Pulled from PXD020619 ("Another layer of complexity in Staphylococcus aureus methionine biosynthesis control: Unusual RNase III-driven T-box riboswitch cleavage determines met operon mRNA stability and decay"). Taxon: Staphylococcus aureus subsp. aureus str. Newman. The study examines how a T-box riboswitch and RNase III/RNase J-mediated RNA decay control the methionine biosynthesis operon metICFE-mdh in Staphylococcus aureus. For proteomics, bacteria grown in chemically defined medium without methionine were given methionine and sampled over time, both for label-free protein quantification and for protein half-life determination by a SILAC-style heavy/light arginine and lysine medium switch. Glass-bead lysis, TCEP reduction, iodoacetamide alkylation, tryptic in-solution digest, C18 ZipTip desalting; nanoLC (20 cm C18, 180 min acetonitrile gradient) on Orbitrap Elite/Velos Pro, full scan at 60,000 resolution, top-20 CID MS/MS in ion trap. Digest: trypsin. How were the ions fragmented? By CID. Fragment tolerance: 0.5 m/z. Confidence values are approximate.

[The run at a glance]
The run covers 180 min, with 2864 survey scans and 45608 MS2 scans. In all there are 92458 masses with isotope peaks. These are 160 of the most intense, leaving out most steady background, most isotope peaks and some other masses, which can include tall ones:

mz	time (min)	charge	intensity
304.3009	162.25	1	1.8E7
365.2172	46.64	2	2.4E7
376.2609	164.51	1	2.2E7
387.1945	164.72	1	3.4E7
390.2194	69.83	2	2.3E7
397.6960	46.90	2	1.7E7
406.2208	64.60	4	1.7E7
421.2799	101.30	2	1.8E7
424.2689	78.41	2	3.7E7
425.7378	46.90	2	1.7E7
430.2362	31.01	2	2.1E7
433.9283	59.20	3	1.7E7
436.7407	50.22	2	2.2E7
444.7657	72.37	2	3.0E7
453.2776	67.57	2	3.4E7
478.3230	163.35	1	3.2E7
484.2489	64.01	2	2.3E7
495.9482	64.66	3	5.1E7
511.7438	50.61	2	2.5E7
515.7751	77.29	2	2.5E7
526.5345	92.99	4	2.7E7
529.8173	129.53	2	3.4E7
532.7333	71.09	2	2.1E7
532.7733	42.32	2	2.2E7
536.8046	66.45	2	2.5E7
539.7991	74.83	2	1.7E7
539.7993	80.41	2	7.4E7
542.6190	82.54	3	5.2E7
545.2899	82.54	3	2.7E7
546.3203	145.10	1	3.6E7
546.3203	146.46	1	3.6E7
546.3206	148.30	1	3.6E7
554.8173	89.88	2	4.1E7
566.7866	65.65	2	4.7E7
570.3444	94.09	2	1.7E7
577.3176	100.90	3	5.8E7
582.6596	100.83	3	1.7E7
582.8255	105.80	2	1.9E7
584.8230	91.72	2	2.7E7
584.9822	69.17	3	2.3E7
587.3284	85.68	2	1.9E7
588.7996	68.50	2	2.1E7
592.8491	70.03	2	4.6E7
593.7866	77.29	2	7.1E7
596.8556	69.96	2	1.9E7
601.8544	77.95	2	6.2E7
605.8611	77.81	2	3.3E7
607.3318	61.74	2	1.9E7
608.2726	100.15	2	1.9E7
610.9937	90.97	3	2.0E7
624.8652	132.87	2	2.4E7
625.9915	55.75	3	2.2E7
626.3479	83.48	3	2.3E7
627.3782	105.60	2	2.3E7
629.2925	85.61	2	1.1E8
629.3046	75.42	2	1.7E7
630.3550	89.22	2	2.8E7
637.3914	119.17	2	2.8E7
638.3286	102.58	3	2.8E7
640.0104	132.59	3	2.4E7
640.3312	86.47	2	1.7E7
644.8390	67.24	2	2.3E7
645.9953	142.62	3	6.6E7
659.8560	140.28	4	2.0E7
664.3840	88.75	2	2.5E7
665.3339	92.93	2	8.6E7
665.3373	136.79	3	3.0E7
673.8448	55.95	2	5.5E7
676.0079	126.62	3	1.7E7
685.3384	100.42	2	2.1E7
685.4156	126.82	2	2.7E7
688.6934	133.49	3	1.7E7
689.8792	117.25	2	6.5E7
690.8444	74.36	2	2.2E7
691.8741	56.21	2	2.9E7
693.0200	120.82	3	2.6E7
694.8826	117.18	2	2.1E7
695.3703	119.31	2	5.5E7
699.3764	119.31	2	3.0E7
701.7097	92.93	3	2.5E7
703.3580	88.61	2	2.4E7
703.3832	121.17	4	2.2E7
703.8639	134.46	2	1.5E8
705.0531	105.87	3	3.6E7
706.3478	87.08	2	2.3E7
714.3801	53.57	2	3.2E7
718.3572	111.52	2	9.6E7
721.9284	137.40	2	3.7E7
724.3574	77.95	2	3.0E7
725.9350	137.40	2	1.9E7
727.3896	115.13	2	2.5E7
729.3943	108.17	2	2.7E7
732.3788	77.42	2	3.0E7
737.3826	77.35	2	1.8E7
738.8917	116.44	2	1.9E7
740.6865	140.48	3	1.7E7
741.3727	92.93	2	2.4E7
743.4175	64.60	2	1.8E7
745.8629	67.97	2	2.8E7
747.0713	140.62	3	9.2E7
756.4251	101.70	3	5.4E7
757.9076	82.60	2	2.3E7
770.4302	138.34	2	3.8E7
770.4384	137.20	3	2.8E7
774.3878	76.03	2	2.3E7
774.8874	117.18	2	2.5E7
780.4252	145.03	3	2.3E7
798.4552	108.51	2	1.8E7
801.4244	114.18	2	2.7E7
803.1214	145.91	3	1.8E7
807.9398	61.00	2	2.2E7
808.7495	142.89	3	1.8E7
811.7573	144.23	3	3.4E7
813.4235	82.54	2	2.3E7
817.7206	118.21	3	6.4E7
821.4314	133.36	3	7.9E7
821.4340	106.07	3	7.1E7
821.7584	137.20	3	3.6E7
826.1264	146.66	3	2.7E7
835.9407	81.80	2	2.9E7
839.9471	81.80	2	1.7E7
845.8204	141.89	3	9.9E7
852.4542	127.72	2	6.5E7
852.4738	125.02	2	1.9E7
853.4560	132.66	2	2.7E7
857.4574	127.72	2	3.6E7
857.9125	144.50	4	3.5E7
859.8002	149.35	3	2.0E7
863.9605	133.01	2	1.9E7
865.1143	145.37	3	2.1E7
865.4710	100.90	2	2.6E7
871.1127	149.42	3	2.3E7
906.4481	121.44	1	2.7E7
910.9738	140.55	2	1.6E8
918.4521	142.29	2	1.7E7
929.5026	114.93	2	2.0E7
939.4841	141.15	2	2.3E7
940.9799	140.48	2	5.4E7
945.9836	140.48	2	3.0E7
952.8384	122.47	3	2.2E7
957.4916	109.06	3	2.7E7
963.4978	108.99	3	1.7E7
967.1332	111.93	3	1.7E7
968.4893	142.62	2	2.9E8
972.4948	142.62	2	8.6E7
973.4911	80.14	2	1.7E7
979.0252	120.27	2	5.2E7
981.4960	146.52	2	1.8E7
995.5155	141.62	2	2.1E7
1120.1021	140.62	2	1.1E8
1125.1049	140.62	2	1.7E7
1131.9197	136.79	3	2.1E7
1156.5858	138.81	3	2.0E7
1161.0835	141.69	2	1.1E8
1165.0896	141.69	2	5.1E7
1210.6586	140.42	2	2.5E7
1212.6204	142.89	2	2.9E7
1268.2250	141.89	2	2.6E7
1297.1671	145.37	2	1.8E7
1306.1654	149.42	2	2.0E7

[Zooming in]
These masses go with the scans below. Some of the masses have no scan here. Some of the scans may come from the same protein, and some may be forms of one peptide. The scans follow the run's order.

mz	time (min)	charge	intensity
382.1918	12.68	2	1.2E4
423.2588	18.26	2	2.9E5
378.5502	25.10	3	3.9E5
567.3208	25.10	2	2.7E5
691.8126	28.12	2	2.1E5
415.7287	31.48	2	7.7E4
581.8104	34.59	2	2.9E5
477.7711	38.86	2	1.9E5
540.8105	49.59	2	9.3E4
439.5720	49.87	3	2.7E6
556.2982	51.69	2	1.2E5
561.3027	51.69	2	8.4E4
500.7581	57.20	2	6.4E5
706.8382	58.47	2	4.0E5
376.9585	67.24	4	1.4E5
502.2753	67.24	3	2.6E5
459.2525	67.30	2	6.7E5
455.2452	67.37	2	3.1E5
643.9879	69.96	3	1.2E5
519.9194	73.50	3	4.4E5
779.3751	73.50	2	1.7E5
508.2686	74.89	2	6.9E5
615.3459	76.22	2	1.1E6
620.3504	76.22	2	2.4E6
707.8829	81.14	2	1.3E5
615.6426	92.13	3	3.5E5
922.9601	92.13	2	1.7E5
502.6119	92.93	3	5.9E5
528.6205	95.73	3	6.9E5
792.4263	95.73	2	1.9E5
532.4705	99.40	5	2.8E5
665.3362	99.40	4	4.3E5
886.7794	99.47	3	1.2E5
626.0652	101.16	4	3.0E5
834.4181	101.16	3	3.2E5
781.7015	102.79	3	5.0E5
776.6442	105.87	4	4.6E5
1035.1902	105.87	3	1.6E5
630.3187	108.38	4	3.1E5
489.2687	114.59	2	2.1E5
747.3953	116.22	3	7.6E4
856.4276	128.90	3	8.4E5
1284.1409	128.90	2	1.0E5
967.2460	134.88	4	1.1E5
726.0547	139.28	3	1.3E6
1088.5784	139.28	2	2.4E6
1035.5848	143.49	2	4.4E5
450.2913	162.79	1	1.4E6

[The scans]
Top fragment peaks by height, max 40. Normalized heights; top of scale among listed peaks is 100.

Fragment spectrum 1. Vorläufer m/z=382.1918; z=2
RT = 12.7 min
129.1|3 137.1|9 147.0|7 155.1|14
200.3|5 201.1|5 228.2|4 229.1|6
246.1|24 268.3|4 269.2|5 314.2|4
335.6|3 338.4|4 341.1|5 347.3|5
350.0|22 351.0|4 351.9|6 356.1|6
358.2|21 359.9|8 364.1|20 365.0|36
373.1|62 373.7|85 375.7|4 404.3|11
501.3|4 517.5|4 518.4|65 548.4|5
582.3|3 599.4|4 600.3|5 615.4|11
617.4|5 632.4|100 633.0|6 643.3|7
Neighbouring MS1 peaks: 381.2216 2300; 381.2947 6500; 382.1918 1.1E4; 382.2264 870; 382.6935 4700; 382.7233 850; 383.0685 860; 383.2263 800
Peak labels:
147.0  y1
347.3  y3
404.3  y4
518.4  y5
632.4  y6
359.9  b3
617.4  b6
129.1  y1-H2O
615.4  y6-NH3
599.4  b6-H2O
600.3  b6-NH3
246.1  b2 or y2
373.1  prec-H2O(2+)
First choice: MNNGTVK
Conf.: firm, 99%
Close rivals: none
From: Cold shock protein CspA (cspB, A0A0H3KB01)

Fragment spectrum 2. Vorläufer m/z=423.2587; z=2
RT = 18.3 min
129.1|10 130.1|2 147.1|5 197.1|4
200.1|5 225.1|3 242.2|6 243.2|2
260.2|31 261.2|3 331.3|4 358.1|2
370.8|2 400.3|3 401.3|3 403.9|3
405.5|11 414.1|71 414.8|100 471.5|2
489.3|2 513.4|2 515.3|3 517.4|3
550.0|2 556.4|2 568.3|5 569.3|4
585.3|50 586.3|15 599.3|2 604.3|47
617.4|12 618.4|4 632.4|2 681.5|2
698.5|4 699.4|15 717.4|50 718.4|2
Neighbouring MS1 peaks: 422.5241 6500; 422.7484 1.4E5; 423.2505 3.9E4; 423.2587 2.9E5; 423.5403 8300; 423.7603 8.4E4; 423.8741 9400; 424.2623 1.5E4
Peak labels:
147.1  y1
260.2  y2
331.3  y3
517.4  y5
604.3  y6
717.4  y7
515.3  b5
699.4  b7
129.1  y1-H2O
225.1  b2-NH3
568.3  b6-H2O
681.5  b7-H2O
414.1  prec-H2O(2+)
718.4  y7+i
First choice: KLSGEAIK
Conf.: firm, 99%
Close rivals: none
From: Glycine--tRNA ligase (glyQS, A6QHA8)

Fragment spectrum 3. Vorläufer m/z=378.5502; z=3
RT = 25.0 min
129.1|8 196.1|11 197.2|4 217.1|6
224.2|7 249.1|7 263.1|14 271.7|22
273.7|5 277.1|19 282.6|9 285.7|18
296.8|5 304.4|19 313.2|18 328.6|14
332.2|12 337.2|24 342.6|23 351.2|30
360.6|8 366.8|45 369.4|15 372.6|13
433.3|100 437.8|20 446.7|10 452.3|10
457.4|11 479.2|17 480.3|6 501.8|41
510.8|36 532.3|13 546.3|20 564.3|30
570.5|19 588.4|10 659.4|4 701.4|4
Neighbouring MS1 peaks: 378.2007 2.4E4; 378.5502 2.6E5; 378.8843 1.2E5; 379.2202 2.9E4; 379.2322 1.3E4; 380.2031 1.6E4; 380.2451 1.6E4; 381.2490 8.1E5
Peak labels:
332.2  y3
433.3  y4
217.1  y4(2+)
564.3  y5
282.6  y5(2+)
446.7  y8(2+)
510.8  y9(2+)
457.4  b4
570.5  b5
285.7  b5(2+)
701.4  b6
351.2  b6(2+)
129.1  y1-H2O
546.3  y5-H2O
273.7  y5-H2O(2+)
659.4  y6-H2O
501.8  y9-H2O(2+)
224.2  b2-H2O
372.6  prec-H2O(3+)
First choice: IKSQLMTANK
Conf.: firm, 99%
Close rivals: none
From: Small ribosomal subunit protein bS20 (rpsT, A6QHC8)

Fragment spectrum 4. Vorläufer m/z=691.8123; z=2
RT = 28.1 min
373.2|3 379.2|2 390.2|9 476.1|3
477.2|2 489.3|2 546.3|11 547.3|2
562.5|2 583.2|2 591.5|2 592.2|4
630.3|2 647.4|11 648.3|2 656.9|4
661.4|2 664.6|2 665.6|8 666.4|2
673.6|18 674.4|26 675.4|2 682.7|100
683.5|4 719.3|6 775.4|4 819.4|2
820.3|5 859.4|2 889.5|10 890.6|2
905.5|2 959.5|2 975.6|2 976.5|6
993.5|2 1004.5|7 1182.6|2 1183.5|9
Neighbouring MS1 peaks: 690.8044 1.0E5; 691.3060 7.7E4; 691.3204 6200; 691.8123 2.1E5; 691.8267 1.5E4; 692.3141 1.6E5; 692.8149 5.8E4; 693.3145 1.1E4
Peak labels: none made
First choice: no confident match

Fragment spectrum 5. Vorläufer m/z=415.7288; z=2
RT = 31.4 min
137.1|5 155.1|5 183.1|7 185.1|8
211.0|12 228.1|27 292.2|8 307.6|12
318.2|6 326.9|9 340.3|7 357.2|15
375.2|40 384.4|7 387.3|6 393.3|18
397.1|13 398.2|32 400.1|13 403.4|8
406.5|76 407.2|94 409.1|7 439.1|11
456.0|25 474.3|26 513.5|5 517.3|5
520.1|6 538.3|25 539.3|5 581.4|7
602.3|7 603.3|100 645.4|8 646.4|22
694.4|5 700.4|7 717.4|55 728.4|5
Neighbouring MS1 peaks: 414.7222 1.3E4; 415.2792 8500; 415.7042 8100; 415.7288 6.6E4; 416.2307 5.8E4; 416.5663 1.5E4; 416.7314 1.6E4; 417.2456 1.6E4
Peak labels:
155.1  y1
318.2  y2
375.2  y3
474.3  y4
603.3  y5
717.4  y6
228.1  b2
137.1  y1-H2O
700.4  y6-NH3
211.0  b2-NH3
340.3  b3-NH3
439.1  b4-NH3
357.2  b3 or y3-H2O
407.2  prec-H2O(2+)
First choice: LNEVGYK(+8)
Conf.: firm, 99%
Close rivals: none
From: Carbamoyl phosphate synthase large chain (carB, A6QGA4)

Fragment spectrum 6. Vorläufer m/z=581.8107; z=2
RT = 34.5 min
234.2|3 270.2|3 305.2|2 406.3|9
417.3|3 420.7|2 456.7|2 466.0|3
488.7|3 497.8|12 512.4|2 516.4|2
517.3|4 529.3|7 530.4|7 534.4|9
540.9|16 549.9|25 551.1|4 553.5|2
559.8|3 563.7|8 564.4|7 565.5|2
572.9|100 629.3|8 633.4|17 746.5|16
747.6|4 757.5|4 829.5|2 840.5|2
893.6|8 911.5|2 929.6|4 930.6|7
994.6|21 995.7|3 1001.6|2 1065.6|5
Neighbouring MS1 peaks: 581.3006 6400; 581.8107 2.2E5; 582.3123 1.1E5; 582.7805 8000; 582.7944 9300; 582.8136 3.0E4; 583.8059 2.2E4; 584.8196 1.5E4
Peak labels:
234.2  y2
305.2  y3
406.3  y4
534.4  y5
633.4  y6
746.5  y7
893.6  y8
994.6  y9
497.8  y9(2+)
1065.6  y10
270.2  b3
417.3  b4
530.4  b5
629.3  b6
757.5  b7
929.6  b9
516.4  y5-H2O
517.3  y5-NH3
512.4  b5-H2O
840.5  b8-H2O
911.5  b9-H2O
572.9  prec-H2O(2+)
747.6  y7+i
995.7  y9+i
First choice: PATM(ox)LVQTASK
Conf.: firm, 99%
Close rivals: none
From: Phosphocarrier protein HPr (ptsH, P0A0E3)

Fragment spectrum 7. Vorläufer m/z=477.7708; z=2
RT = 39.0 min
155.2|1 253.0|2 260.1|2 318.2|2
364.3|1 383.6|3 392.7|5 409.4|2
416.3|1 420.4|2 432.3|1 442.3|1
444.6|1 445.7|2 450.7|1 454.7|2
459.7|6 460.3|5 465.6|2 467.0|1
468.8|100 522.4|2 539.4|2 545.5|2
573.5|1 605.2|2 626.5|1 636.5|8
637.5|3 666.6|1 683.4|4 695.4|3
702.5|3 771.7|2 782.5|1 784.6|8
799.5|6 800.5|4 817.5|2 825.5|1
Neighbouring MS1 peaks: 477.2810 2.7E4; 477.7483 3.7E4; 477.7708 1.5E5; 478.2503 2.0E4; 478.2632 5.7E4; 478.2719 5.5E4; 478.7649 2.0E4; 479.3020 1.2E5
Peak labels:
539.4  y5
784.6  y8
800.5  b9
468.8  prec-H2O(2+)
First choice: GLTGSGVEVK(+8)
Conf.: firm, 99%
Close rivals: none
From: Carbamoyl phosphate synthase large chain (carB, A6QGA4)

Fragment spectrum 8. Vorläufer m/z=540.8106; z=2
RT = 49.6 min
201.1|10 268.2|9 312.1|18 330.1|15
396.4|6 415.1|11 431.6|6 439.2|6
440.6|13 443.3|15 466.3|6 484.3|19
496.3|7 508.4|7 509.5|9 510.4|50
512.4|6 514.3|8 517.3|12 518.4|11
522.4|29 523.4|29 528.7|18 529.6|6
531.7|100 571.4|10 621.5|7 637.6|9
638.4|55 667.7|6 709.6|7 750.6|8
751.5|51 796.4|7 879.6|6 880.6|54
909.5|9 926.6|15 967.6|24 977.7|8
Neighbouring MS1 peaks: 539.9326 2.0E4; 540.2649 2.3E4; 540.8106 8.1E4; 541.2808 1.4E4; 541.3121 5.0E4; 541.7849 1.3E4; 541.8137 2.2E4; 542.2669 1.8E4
Peak labels:
268.2  y2
396.4  y3
510.4  y4
638.4  y5
751.5  y6
880.6  y7
967.6  y8
484.3  y8(2+)
201.1  b2
330.1  b3
443.3  b4
571.4  b5
926.6  b8
621.5  y5-NH3
312.1  b3-H2O
796.4  b7-NH3
909.5  b8-NH3
531.7  prec-H2O(2+)
First choice: LSELQNQLK(+8)
Conf.: firm, 99%
Close rivals: none
From: DNA mismatch repair protein MutS (mutS, A6QGJ4)

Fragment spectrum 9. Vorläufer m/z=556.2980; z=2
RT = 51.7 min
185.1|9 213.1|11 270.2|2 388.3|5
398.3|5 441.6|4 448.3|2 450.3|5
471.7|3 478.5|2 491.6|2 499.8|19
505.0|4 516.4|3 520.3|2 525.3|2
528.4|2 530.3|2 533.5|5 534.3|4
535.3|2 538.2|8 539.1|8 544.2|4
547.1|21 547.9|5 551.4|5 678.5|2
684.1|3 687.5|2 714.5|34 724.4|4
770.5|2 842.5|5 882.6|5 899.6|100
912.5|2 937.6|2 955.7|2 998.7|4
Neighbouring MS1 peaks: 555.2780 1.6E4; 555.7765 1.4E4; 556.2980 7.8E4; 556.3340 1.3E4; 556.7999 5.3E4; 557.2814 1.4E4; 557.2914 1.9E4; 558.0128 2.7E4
Peak labels:
388.3  y3
551.4  y4
714.5  y5
842.5  y6
899.6  y7
450.3  y7(2+)
998.7  y8
499.8  y8(2+)
213.1  b2
398.3  b4
724.4  b6
937.6  b8
882.6  y7-NH3
185.1  a2
547.1  prec-H2O(2+)
First choice: IVGQYYNVR
Conf.: firm, 99%
Close rivals: none
From: Chromosomal replication initiator protein DnaA (dnaA, A6QD41)

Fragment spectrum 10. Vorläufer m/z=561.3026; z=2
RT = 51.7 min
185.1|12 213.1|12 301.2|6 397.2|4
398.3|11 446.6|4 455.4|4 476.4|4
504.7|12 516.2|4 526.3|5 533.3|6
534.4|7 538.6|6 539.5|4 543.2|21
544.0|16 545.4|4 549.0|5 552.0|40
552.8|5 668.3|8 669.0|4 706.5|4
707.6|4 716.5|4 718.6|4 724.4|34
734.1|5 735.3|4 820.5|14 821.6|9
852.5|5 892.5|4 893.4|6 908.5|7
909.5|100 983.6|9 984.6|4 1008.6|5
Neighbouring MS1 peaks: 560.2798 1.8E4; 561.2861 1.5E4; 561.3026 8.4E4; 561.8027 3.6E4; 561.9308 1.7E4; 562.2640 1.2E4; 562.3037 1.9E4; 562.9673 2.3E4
Compared with scan 9, the neutral mass is about 10.01 Da heavier. Recurring here: that scan's b2. Shifted by that mass, divided by the ion's charge: that scan's y5 to 724.4, y6 to 852.5, y7 to 909.5, y7(2+) to 455.4, y8 to 1008.6.
Peak labels:
185.1  y1
724.4  y5
852.5  y6
909.5  y7
455.4  y7(2+)
1008.6  y8
504.7  y8(2+)
213.1  b2
892.5  y7-NH3
820.5  b7-H2O
533.3  a5
398.3  y3 or b4
552.0  prec-H2O(2+)
821.6  b7-H2O+i
First choice: IVGQYYNVR(+10)
Conf.: firm, 99%
Close rivals: none
From: Chromosomal replication initiator protein DnaA (dnaA, A6QD41)

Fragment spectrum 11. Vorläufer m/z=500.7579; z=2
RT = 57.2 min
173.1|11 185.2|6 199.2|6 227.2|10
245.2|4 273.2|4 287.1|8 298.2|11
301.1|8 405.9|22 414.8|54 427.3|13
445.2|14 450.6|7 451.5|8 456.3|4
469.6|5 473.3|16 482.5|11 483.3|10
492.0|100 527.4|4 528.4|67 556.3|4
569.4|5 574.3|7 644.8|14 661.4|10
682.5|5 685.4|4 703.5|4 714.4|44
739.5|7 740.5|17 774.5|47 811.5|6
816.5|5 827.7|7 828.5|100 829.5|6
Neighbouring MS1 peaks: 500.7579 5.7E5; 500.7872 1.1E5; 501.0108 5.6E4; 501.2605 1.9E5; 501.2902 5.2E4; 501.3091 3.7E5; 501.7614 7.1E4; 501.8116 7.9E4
Peak labels:
185.2  y1
298.2  y2
427.3  y3
528.4  y4
714.4  y5
828.5  y6
414.8  y6(2+)
173.1  b2
287.1  b3
473.3  b4
574.3  b5
703.5  b6
816.5  b7
811.5  y6-NH3
405.9  y6-H2O(2+)
456.3  b4-NH3
556.3  b5-H2O
685.4  b6-H2O
492.0  prec-H2O(2+)
829.5  y6+i
First choice: TANWTEIR(+10)
Conf.: firm, 99%
Close rivals: none
From: Glycine--tRNA ligase (glyQS, A6QHA8)

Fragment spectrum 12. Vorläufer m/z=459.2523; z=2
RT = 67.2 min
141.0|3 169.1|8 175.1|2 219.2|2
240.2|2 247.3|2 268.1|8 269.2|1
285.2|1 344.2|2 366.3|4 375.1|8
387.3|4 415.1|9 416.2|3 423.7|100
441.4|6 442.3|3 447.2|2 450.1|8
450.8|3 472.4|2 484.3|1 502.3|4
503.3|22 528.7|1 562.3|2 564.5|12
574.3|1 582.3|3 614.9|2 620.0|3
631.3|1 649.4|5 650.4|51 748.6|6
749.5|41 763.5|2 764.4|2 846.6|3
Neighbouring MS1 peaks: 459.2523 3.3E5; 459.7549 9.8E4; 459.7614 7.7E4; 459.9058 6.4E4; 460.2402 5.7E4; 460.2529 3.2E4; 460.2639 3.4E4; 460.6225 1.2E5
Peak labels:
503.3  y4
650.4  y5
749.5  y6
375.1  y6(2+)
846.6  y7
423.7  y7(2+)
169.1  b2
268.1  b3
415.1  b4
502.3  b5
649.4  b6
763.5  b7
366.3  y6-H2O(2+)
141.0  a2
387.3  a4
450.1  prec-H2O(2+)
First choice: APVFSFNK(+8)
Conf.: firm, 99%
Close rivals: none
From: Carbamoyl phosphate synthase large chain (carB, A6QGA4)

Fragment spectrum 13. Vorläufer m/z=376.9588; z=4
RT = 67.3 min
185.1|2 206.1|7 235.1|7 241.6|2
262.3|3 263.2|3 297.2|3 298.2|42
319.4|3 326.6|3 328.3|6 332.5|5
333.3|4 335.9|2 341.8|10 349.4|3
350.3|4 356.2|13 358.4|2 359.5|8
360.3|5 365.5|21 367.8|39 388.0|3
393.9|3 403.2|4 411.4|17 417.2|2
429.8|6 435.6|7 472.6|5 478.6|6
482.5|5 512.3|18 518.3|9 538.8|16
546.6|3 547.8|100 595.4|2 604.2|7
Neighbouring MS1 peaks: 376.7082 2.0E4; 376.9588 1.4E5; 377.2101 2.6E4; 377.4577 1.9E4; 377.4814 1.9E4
Peak labels:
185.1  y1
298.2  y2
411.4  y3
547.8  b9(2+)
538.8  b9-H2O(2+)
512.3  b8(2+) or y8(2+)
First choice: AEDR(+10)K(+8)EFEALLR(+10)
Conf.: firm, 99%
Close rivals: none
From: Carbamoyl phosphate synthase large chain (carB, A6QGA4)

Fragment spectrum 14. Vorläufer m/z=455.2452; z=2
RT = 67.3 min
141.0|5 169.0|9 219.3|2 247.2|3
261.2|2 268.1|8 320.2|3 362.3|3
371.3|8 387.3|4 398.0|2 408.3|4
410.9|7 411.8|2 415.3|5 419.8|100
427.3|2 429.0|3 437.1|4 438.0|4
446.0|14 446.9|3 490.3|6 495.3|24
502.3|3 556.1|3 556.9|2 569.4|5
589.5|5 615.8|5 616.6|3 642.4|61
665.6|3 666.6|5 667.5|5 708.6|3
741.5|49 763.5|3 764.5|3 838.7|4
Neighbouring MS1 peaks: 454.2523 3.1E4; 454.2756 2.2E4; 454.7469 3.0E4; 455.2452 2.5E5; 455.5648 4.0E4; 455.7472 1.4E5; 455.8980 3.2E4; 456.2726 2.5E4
Against scan 12, this peptide measures about 8.01 Da lighter. Recurring here: that scan's b2, b3, b4, b5 and b7. Shifted by that mass, divided by the ion's charge: scan 12's y4 to 495.3, y5 to 642.4, y6 to 741.5, y6(2+) to 371.3, y7(2+) to 419.8.
Peak labels:
261.2  y2
408.3  y3
495.3  y4
642.4  y5
741.5  y6
371.3  y6(2+)
419.8  y7(2+)
169.0  b2
268.1  b3
415.3  b4
502.3  b5
763.5  b7
387.3  a4
446.0  prec-H2O(2+)
First choice: APVFSFNK
Conf.: firm, 99%
Close rivals: none
From: Carbamoyl phosphate synthase large chain (carB, A6QGA4)

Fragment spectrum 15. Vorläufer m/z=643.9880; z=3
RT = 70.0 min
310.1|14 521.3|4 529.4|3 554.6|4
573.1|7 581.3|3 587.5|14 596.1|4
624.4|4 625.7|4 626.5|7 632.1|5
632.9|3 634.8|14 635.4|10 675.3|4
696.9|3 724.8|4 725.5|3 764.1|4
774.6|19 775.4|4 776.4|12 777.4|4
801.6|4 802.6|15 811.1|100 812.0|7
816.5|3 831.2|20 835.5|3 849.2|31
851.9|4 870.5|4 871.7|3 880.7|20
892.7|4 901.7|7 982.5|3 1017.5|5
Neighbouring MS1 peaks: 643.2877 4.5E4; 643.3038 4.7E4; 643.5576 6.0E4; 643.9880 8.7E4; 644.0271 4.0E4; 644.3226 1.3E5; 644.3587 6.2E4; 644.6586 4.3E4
Peak labels:
310.1  y2
675.3  y5
776.4  y6
851.9  y14(2+)
870.5  b7
696.9  b12(2+)
811.1  b14(2+)
777.4  y6+i
First choice: KVC(cam)YFTANGITHIDYK
Conf.: firm, 99%
Close rivals: none
From: Small ribosomal subunit protein bS18 (rpsR, A6QE49)

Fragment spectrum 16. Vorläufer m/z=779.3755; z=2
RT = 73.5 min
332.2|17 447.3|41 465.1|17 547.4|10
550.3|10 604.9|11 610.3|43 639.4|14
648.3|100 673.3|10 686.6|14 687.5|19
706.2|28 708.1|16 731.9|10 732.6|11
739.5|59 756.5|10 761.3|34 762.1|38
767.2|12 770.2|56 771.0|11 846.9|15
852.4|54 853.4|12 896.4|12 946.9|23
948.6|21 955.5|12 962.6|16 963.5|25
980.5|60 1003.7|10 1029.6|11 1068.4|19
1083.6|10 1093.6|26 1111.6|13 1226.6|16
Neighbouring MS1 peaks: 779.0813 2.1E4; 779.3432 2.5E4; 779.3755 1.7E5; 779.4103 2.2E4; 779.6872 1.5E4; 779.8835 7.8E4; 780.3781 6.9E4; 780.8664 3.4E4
Peak labels:
447.3  y4
610.3  y5
739.5  y6
852.4  y7
980.5  y8
1093.6  y9
547.4  y9(2+)
604.9  y10(2+)
648.3  y11(2+)
465.1  b4
948.6  b8
1111.6  b9
1226.6  b10
962.6  y8-H2O
963.5  y8-NH3
550.3  a5
332.2  y3 or b3-H2O
706.2  b6 or y12(2+)
770.2  prec-H2O(2+)
853.4  y7+i
First choice: FDSDIQLEYN(deam)GKK
Conf.: good, 95%
Close rivals: none
From: Phosphocarrier protein HPr (ptsH, P0A0E3)

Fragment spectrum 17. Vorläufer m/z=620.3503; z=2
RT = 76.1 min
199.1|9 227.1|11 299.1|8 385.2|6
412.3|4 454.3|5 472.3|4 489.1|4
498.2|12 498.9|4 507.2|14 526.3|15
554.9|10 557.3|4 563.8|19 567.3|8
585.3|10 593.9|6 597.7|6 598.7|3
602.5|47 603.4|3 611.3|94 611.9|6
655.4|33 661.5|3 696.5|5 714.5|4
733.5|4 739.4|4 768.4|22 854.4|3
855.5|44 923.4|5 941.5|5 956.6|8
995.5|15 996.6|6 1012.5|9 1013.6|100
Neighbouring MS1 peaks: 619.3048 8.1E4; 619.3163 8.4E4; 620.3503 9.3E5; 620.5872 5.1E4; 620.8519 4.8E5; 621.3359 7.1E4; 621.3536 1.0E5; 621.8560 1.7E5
Peak labels:
299.1  y2
412.3  y3
526.3  y4
655.4  y5
768.4  y6
855.5  y7
956.6  y8
1013.6  y9
507.2  y9(2+)
563.8  y10(2+)
227.1  b2
385.2  b4
472.3  b5
585.3  b6
714.5  b7
941.5  b9
995.5  y9-H2O
498.2  y9-H2O(2+)
554.9  y10-H2O(2+)
454.3  b5-H2O
567.3  b6-H2O
696.5  b7-H2O
923.4  b9-H2O
199.1  a2
557.3  a6
611.3  prec-H2O(2+)
996.6  y9-H2O+i
First choice: ILGTSLENLNR(+10)
Conf.: firm, 99%
Close rivals: none
From: Carbamoyl phosphate synthase large chain (carB, A6QGA4)

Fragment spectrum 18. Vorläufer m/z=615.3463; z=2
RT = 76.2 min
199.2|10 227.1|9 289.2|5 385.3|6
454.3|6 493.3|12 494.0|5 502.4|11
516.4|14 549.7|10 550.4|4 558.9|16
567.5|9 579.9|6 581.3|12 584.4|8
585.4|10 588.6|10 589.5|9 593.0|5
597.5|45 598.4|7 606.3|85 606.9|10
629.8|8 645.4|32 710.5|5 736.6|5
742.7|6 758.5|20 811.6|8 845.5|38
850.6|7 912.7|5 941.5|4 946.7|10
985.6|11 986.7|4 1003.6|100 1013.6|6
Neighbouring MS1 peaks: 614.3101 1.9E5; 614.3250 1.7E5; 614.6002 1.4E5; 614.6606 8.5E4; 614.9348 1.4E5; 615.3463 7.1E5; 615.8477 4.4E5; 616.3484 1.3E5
Compared with scan 17, the neutral mass is about 10.01 Da lighter. Shared peaks include that scan's b2, b6 and b9. Moved by the same mass: that scan's y2 to 289.2, y4 to 516.4, y5 to 645.4, y6 to 758.5, y7 to 845.5.
Peak labels:
289.2  y2
516.4  y4
645.4  y5
758.5  y6
845.5  y7
946.7  y8
1003.6  y9
502.4  y9(2+)
558.9  y10(2+)
227.1  b2
585.4  b6
941.5  b9
985.6  y9-H2O
454.3  b5-H2O
567.5  b6-H2O
811.6  b8-NH3
199.2  a2
606.3  prec-H2O(2+)
First choice: ILGTSLENLNR
Conf.: firm, 99%
Close rivals: none
From: Carbamoyl phosphate synthase large chain (carB, A6QGA4)

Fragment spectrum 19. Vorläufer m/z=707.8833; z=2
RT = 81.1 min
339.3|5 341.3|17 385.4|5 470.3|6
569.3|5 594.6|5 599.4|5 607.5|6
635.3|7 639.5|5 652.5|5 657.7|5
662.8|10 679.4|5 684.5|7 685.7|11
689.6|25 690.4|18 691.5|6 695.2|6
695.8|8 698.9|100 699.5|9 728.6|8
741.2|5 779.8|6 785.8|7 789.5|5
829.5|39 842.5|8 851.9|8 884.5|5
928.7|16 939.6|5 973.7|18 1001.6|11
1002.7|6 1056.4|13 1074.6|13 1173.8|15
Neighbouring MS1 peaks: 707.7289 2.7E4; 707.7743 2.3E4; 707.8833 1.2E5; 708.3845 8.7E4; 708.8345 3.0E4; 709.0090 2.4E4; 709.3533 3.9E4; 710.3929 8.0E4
Peak labels:
385.4  y3
599.4  y5
728.6  y6
829.5  y7
928.7  y8
1173.8  y10
339.3  b3-NH3
470.3  b4-NH3
569.3  b5-NH3
698.9  prec-H2O(2+)
First choice: QINMVTETITVR(+10)
Conf.: firm, 99%
Close rivals: none
From: DNA mismatch repair protein MutS (mutS, A6QGJ4)

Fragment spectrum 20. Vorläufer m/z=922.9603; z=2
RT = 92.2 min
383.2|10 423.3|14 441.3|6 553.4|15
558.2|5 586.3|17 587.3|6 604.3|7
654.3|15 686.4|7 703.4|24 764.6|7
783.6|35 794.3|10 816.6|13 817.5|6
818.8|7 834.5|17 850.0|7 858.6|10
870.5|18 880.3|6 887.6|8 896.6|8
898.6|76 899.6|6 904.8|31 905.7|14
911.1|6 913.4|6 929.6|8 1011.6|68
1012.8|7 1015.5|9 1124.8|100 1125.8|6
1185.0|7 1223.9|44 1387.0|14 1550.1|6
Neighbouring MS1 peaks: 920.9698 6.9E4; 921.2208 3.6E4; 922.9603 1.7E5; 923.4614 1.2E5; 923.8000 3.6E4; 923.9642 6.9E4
Peak labels:
383.2  y3
553.4  y5
654.3  y6
783.6  y7
898.6  y8
1011.6  y9
1124.8  y10
1223.9  y11
1387.0  y12
794.3  y14(2+)
858.6  y15(2+)
834.5  b7
441.3  b4-H2O
604.3  b5-H2O
703.4  b6-H2O
816.6  b7-H2O
929.6  b8-H2O
899.6  y8+i
1012.8  y9+i
1125.8  y10+i
First choice: EQNSYVIIDETGIHAR
Conf.: firm, 99%
Close rivals: none
From: Phosphocarrier protein HPr (ptsH, P0A0E3)

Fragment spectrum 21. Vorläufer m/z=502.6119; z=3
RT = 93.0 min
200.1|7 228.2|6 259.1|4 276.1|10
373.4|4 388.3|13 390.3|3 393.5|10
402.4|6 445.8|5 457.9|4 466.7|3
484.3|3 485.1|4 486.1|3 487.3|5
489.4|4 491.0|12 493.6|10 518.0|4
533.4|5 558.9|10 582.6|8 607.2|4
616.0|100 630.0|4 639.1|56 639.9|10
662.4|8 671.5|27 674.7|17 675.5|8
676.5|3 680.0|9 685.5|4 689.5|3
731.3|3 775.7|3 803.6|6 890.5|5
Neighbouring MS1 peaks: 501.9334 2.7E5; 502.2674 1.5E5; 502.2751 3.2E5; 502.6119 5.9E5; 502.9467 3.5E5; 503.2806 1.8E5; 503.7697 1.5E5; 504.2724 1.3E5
Peak labels:
533.4  y4
662.4  y5
388.3  y6(2+)
890.5  y7
445.8  y7(2+)
558.9  y9(2+)
616.0  y10(2+)
680.0  y11(2+)
276.1  b2
390.3  b3
731.3  b6
487.3  b8(2+)
493.6  y8-H2O(2+) or y8-NH3(2+)
First choice: FQNIIDIEHQLK(+8)
Conf.: firm, 99%
Close rivals: none
From: Carbamoyl phosphate synthase large chain (carB, A6QGA4)

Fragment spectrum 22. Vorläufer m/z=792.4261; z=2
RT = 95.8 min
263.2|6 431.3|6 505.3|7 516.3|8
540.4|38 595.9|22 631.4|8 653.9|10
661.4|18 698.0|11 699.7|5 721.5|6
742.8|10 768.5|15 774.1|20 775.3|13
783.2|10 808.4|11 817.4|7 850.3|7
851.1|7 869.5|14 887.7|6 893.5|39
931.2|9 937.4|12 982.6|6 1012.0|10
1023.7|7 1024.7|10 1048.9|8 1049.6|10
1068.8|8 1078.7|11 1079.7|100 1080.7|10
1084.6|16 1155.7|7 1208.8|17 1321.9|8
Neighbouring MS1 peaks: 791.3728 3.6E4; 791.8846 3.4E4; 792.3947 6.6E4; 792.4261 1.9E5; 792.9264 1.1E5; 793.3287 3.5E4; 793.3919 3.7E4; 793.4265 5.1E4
Peak labels:
516.3  y4
631.4  y5
768.5  y6
869.5  y7
982.6  y8
1079.7  y9
540.4  y9(2+)
1208.8  y10
1321.9  y11
661.4  y11(2+)
263.2  b2
505.3  b4
1068.8  b9
595.9  y10-H2O(2+)
1080.7  y9+i
First choice: VYIEPLTHDFIAR(+10)
Conf.: firm, 99%
Close rivals: none
From: Carbamoyl phosphate synthase large chain (carB, A6QGA4)

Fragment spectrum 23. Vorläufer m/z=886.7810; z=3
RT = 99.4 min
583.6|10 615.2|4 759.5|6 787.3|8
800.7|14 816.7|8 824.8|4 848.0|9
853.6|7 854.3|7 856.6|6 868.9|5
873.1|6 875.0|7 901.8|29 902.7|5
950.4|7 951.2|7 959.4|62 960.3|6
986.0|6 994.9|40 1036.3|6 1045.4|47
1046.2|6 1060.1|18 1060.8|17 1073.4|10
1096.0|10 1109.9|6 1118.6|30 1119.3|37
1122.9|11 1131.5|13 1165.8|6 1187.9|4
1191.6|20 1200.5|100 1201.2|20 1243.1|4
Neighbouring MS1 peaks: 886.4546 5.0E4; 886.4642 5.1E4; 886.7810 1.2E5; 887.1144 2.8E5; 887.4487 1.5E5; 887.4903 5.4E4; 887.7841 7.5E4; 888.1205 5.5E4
Peak labels:
759.5  y6
1165.8  y9
583.6  y9(2+)
816.7  y13(2+)
873.1  y14(2+)
901.8  y15(2+)
959.4  y16(2+)
994.9  y17(2+)
1045.4  y18(2+)
1118.6  y19(2+)
1200.5  y20(2+)
800.7  y20(3+)
856.6  y7-H2O
First choice: VC(cam)YFTAN(deam)GITHIDYKDTELLKR
Conf.: good, 85%
Close rivals: none
From: Small ribosomal subunit protein bS18 (rpsR, A6QE49)

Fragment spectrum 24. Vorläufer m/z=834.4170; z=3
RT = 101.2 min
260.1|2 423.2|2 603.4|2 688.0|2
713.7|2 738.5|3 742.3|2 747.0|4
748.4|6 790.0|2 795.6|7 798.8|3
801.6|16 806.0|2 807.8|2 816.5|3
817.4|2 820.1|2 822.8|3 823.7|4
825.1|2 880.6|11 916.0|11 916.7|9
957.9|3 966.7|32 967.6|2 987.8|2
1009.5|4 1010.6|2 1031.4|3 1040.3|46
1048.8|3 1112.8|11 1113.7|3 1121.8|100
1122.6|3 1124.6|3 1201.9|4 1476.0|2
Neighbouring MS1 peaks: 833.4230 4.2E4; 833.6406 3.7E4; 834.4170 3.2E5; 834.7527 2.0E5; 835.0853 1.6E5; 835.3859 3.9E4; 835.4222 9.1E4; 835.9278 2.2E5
Compared with scan 23, this peptide measures about 157.09 Da lighter. Shifted by that mass, divided by the ion's charge: that scan's y15(2+) to 823.7 (y14(2+) here), y16(2+) to 880.6 (y15(2+) here), y17(2+) to 916.0 (y16(2+) here), y18(2+) to 966.7 (y17(2+) here), y19(2+) to 1040.3 (y18(2+) here).
Peak labels:
603.4  y5
1124.6  y9
823.7  y14(2+)
880.6  y15(2+)
916.0  y16(2+)
966.7  y17(2+)
1040.3  y18(2+)
1201.9  y20(2+)
801.6  y20(3+)
423.2  b3
742.3  b6
747.0  b13(2+)
1112.8  b19-H2O(2+) or y19-H2O(2+)
1121.8  y19(2+) or b19(2+)
First choice: VC(cam)YFTANGITHIDYKDTELLK
Conf.: firm, 99%
Close rivals: none
From: Small ribosomal subunit protein bS18 (rpsR, A6QE49)

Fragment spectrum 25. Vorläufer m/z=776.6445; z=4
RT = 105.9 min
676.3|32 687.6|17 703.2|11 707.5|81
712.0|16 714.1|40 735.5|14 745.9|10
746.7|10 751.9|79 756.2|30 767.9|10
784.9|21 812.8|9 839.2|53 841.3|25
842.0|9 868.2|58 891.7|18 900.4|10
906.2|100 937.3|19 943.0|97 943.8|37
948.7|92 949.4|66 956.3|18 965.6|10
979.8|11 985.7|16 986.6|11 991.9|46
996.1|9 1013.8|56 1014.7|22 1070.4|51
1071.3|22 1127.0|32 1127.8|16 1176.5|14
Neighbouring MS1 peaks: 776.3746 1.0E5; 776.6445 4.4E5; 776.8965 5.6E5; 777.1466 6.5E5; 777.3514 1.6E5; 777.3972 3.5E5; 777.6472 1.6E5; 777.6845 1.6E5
Peak labels:
687.6  y13(2+)
756.2  y14(2+)
812.8  y15(2+)
841.3  y16(2+)
891.7  y17(2+)
956.3  y18(2+)
1013.8  y19(2+)
676.3  y19(3+)
1070.4  y20(2+)
1127.0  y21(2+)
948.7  y26(3+)
965.6  b8
979.8  b17(2+)
1176.5  y22(2+) or b10-NH3
First choice: MEQNSYVIIDETGIHARPATMLVQTASK
Conf.: firm, 99%
Close rivals: none
From: Phosphocarrier protein HPr (ptsH, P0A0E3)

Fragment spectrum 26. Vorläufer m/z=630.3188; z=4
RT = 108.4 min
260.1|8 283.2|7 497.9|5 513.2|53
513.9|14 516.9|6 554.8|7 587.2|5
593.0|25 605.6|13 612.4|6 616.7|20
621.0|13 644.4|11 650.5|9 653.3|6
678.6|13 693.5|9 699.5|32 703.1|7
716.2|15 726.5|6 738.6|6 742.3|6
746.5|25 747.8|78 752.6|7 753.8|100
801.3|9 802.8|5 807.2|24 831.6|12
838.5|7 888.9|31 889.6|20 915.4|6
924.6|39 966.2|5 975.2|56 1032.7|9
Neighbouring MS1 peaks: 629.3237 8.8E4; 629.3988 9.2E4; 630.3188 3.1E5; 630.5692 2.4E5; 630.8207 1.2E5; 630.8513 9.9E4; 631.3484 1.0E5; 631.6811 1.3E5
Peak labels: none made
First choice: none found

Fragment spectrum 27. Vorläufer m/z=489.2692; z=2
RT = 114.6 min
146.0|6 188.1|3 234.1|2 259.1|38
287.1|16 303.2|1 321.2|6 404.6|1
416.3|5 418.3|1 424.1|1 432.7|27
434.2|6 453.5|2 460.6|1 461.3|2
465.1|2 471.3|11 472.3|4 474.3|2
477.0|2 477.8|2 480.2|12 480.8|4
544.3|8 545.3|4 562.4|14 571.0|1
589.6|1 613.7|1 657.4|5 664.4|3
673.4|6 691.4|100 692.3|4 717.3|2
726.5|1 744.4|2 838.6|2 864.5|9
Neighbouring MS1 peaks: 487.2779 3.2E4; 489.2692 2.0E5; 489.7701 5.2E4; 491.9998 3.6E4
Peak labels:
234.1  y2
321.2  y3
434.2  y4
562.4  y5
691.4  y6
287.1  b2
544.3  b4
657.4  b5
744.4  b6
673.4  y6-H2O
259.1  a2
480.2  prec-H2O(2+)
692.3  y6+i
First choice: (+26)-IFEQLSSK
Conf.: speculative, 35%
Close rivals: none
From: Glycine--tRNA ligase (glyQS, A6QHA8), if the peptide is right

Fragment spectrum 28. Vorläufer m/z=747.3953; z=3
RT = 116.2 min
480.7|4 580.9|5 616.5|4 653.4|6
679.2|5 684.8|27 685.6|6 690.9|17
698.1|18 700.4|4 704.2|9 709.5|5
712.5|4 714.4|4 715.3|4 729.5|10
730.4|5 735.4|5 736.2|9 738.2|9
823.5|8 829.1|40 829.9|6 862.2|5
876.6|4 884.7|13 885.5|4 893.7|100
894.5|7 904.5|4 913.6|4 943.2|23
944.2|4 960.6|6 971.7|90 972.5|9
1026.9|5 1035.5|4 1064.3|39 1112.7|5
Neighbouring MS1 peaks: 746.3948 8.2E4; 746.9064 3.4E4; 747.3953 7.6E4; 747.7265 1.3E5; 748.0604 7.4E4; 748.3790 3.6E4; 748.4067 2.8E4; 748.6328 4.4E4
Peak labels:
653.4  y5
823.5  y7
960.6  y8
580.9  y10(2+)
616.5  y11(2+)
698.1  y12(2+)
829.1  y14(2+)
893.7  y15(2+)
943.2  y16(2+)
971.7  y17(2+)
690.9  y18(3+)
1064.3  y19(2+)
709.5  b13(2+)
884.7  y15-H2O(2+)
684.8  y18-H2O(3+)
714.4  b7-NH3
736.2  b14-H2O(2+) or b14-NH3(2+)
First choice: IGQGVEFDYATVHAVWAIQK(+8)
Conf.: good, 90%
Close rivals: none
From: Carbamoyl phosphate synthase large chain (carB, A6QGA4)

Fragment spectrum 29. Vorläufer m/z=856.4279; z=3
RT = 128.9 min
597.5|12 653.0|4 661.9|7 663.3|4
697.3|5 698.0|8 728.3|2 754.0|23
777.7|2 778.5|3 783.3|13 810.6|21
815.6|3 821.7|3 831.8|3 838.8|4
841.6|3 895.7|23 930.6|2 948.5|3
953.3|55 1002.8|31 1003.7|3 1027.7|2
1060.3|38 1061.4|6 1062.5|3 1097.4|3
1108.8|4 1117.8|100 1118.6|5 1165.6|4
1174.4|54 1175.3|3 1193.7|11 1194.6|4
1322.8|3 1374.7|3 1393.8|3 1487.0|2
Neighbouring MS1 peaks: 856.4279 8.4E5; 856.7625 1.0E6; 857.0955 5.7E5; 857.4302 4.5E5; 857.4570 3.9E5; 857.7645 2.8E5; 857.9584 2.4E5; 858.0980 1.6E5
Peak labels:
1193.7  y11
1322.8  y12
661.9  y12(2+)
1393.8  y13
697.3  y13(2+)
754.0  y14(2+)
810.6  y15(2+)
895.7  y17(2+)
953.3  y18(2+)
1002.8  y19(2+)
1060.3  y20(2+)
1117.8  y21(2+)
1174.4  y22(2+)
783.3  y22(3+)
948.5  b9
1374.7  b13
815.6  b16(2+)
653.0  y12-H2O(2+)
1108.8  y21-H2O(2+)
930.6  b9-H2O
597.5  y11(2+) or y17(3+)
1194.6  y11+i
First choice: GYLDDVDGLIIAEPTGSGIYYAHK
Conf.: good, 90%
Close rivals: none
From: Probable succinyl-diaminopimelate desuccinylase (NWMN_1929, A0A0H3K9H0)

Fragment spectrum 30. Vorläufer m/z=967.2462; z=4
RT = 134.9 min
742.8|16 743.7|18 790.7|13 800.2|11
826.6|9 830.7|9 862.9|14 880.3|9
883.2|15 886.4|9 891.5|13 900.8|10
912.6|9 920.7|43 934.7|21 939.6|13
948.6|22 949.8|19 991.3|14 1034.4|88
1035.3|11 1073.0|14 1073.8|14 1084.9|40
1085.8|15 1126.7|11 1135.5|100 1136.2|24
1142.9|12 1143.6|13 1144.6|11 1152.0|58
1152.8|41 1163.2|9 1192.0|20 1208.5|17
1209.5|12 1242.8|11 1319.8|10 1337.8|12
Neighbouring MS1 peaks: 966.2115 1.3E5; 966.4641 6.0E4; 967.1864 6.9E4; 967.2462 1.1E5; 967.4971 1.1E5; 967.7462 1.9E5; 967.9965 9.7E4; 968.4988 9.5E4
Peak labels:
920.7  y16(2+)
1034.4  y18(2+)
1084.9  y19(2+)
1135.5  y20(2+)
1192.0  y21(2+)
742.8  b13(2+)
First choice: VTHFNDEATLLNEITTINPNEVVINDNISDNLKR
Conf.: tentative, 60%
Close rivals: none
From: DNA mismatch repair protein MutS (mutS, A6QGJ4), if the peptide is right

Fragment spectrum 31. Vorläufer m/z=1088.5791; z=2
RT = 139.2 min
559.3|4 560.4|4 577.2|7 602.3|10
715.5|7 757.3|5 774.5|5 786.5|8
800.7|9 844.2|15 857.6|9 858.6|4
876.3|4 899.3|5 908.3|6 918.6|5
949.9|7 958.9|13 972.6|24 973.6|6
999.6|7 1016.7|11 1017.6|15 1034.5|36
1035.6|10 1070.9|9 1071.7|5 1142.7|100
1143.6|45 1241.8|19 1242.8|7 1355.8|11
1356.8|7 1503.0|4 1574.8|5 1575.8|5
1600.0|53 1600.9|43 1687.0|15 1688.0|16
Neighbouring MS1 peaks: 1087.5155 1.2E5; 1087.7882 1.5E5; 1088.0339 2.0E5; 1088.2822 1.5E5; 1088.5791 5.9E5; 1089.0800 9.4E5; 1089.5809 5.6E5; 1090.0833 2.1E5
Peak labels:
602.3  y5
715.5  y6
786.5  y7
857.6  y8
972.6  y9
1142.7  y11
1241.8  y12
1355.8  y13
1503.0  y14
1600.0  y15
800.7  y15(2+)
1687.0  y16
844.2  y16(2+)
908.3  y17(2+)
958.9  y18(2+)
1034.5  b9
1574.8  b15
1688.0  b16
559.3  b5-H2O
918.6  b8-NH3
1016.7  b9-H2O
1017.6  b9-NH3
858.6  y8+i
973.6  y9+i
1035.6  b9+i
1143.6  y11+i
1242.8  y12+i
1356.8  y13+i
1575.8  b15+i
1600.9  y15+i
First choice: FITQSPFNVGIDAAILMNPK
Conf.: firm, 99%
Close rivals: none
From: Glycine--tRNA ligase (glyQS, A6QHA8)

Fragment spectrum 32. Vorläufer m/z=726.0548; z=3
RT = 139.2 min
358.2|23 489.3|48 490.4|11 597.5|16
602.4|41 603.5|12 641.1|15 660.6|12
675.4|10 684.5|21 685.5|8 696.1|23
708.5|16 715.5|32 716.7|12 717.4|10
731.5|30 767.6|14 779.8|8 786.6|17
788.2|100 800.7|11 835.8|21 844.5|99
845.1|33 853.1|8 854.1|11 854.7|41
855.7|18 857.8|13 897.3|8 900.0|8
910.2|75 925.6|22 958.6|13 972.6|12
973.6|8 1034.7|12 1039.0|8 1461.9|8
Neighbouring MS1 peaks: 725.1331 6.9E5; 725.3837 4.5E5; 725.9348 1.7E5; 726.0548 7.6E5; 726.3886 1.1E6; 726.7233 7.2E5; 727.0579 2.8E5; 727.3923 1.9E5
The same neutral mass as scan 31, at another charge and at about the same time. Shared peaks include that scan's b9, y5, y6, y7, y9, y15(2+) and y18(2+).
Peak labels:
358.2  y3
489.3  y4
602.4  y5
715.5  y6
786.6  y7
972.6  y9
800.7  y15(2+)
958.6  y18(2+)
1034.7  b9
660.6  b12(2+)
696.1  b13(2+)
1461.9  b14
731.5  b14(2+)
788.2  b15(2+)
910.2  b17(2+)
900.0  y17-NH3(2+)
603.5  y5+i
973.6  y9+i
First choice: FITQSPFNVGIDAAILMNPK
Conf.: firm, 99%
Close rivals: none
From: Glycine--tRNA ligase (glyQS, A6QHA8)

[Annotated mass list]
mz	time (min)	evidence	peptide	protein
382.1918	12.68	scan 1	MNNGTVK	cspB
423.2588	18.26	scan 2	KLSGEAIK	glyQS
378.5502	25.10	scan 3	IKSQLMTANK	rpsT
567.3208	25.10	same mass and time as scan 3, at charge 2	IKSQLMTANK	rpsT
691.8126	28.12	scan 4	unassigned	-
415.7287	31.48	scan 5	LNEVGYK(+8)	carB
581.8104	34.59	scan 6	PATM(ox)LVQTASK	ptsH
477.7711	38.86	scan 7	GLTGSGVEVK(+8)	carB
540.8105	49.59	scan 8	LSELQNQLK(+8)	mutS
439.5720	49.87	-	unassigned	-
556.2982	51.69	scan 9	IVGQYYNVR	dnaA
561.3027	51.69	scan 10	IVGQYYNVR(+10)	dnaA
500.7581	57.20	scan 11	TANWTEIR(+10)	glyQS
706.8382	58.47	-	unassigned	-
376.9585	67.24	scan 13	AEDR(+10)K(+8)EFEALLR(+10)	carB
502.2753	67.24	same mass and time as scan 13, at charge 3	AEDR(+10)K(+8)EFEALLR(+10)	carB
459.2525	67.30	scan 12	APVFSFNK(+8)	carB
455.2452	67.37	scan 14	APVFSFNK	carB
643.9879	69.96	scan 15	KVC(cam)YFTANGITHIDYK	rpsR
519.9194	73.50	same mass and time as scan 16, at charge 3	FDSDIQLEYN(deam)GKK	ptsH
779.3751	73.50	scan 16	FDSDIQLEYN(deam)GKK	ptsH
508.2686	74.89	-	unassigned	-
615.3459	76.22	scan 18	ILGTSLENLNR	carB
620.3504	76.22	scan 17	ILGTSLENLNR(+10)	carB
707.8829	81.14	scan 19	QINMVTETITVR(+10)	mutS
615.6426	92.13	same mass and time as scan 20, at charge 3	EQNSYVIIDETGIHAR	ptsH
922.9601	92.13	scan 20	EQNSYVIIDETGIHAR	ptsH
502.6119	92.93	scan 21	FQNIIDIEHQLK(+8)	carB
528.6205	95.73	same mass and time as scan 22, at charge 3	VYIEPLTHDFIAR(+10)	carB
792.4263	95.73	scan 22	VYIEPLTHDFIAR(+10)	carB
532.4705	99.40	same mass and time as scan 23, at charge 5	VC(cam)YFTAN(deam)GITHIDYKDTELLKR	rpsR
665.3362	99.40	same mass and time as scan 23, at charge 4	VC(cam)YFTAN(deam)GITHIDYKDTELLKR	rpsR
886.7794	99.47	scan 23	VC(cam)YFTAN(deam)GITHIDYKDTELLKR	rpsR
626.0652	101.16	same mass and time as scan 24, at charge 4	VC(cam)YFTANGITHIDYKDTELLK	rpsR
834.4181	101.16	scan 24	VC(cam)YFTANGITHIDYKDTELLK	rpsR
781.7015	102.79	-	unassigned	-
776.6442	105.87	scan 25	MEQNSYVIIDETGIHARPATMLVQTASK	ptsH
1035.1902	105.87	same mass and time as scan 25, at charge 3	MEQNSYVIIDETGIHARPATMLVQTASK	ptsH
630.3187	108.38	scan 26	unassigned	-
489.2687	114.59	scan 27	(+26)-IFEQLSSK (only a guess)	glyQS, if the peptide is right
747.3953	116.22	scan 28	IGQGVEFDYATVHAVWAIQK(+8)	carB
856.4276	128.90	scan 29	GYLDDVDGLIIAEPTGSGIYYAHK	Probable succinyl-diaminopimelate desuccinylase (A0A0H3K9H0)
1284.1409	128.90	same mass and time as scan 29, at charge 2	GYLDDVDGLIIAEPTGSGIYYAHK	Probable succinyl-diaminopimelate desuccinylase (A0A0H3K9H0)
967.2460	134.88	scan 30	VTHFNDEATLLNEITTINPNEVVINDNISDNLKR (uncertain)	mutS, if the peptide is right
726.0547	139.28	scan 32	FITQSPFNVGIDAAILMNPK	glyQS
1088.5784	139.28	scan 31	FITQSPFNVGIDAAILMNPK	glyQS
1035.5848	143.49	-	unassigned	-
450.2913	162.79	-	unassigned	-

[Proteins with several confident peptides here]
- Scans 2, 11, 31 and 32: 3 peptides of Glycine--tRNA ligase (glyQS, A6QHA8). These scans cover residues 53-72, 142-149 and 381-388 of its 463 residues. Scan 27 may belong here too.
- Scans 5, 7, 12, 13, 14, 17, 18, 21, 22 and 28: 8 peptides of Carbamoyl phosphate synthase large chain (carB, A6QGA4). These scans cover residues 64-76, 462-473, 564-583, 653-675, 885-892, 924-933 and 957-963 of its 1057 residues.
- Scans 6, 16, 20 and 25: 4 peptides of Phosphocarrier protein HPr (ptsH, P0A0E3). These scans cover residues 1-41 of its 88 residues.
- Scans 8 and 19: 2 peptides of DNA mismatch repair protein MutS (mutS, A6QGJ4). These scans cover residues 185-196 and 864-872 of its 872 residues. Scan 30 may belong here too.
- Scans 15, 23 and 24: 3 peptides of Small ribosomal subunit protein bS18 (rpsR, A6QE49). These scans cover residues 14-36 of its 80 residues.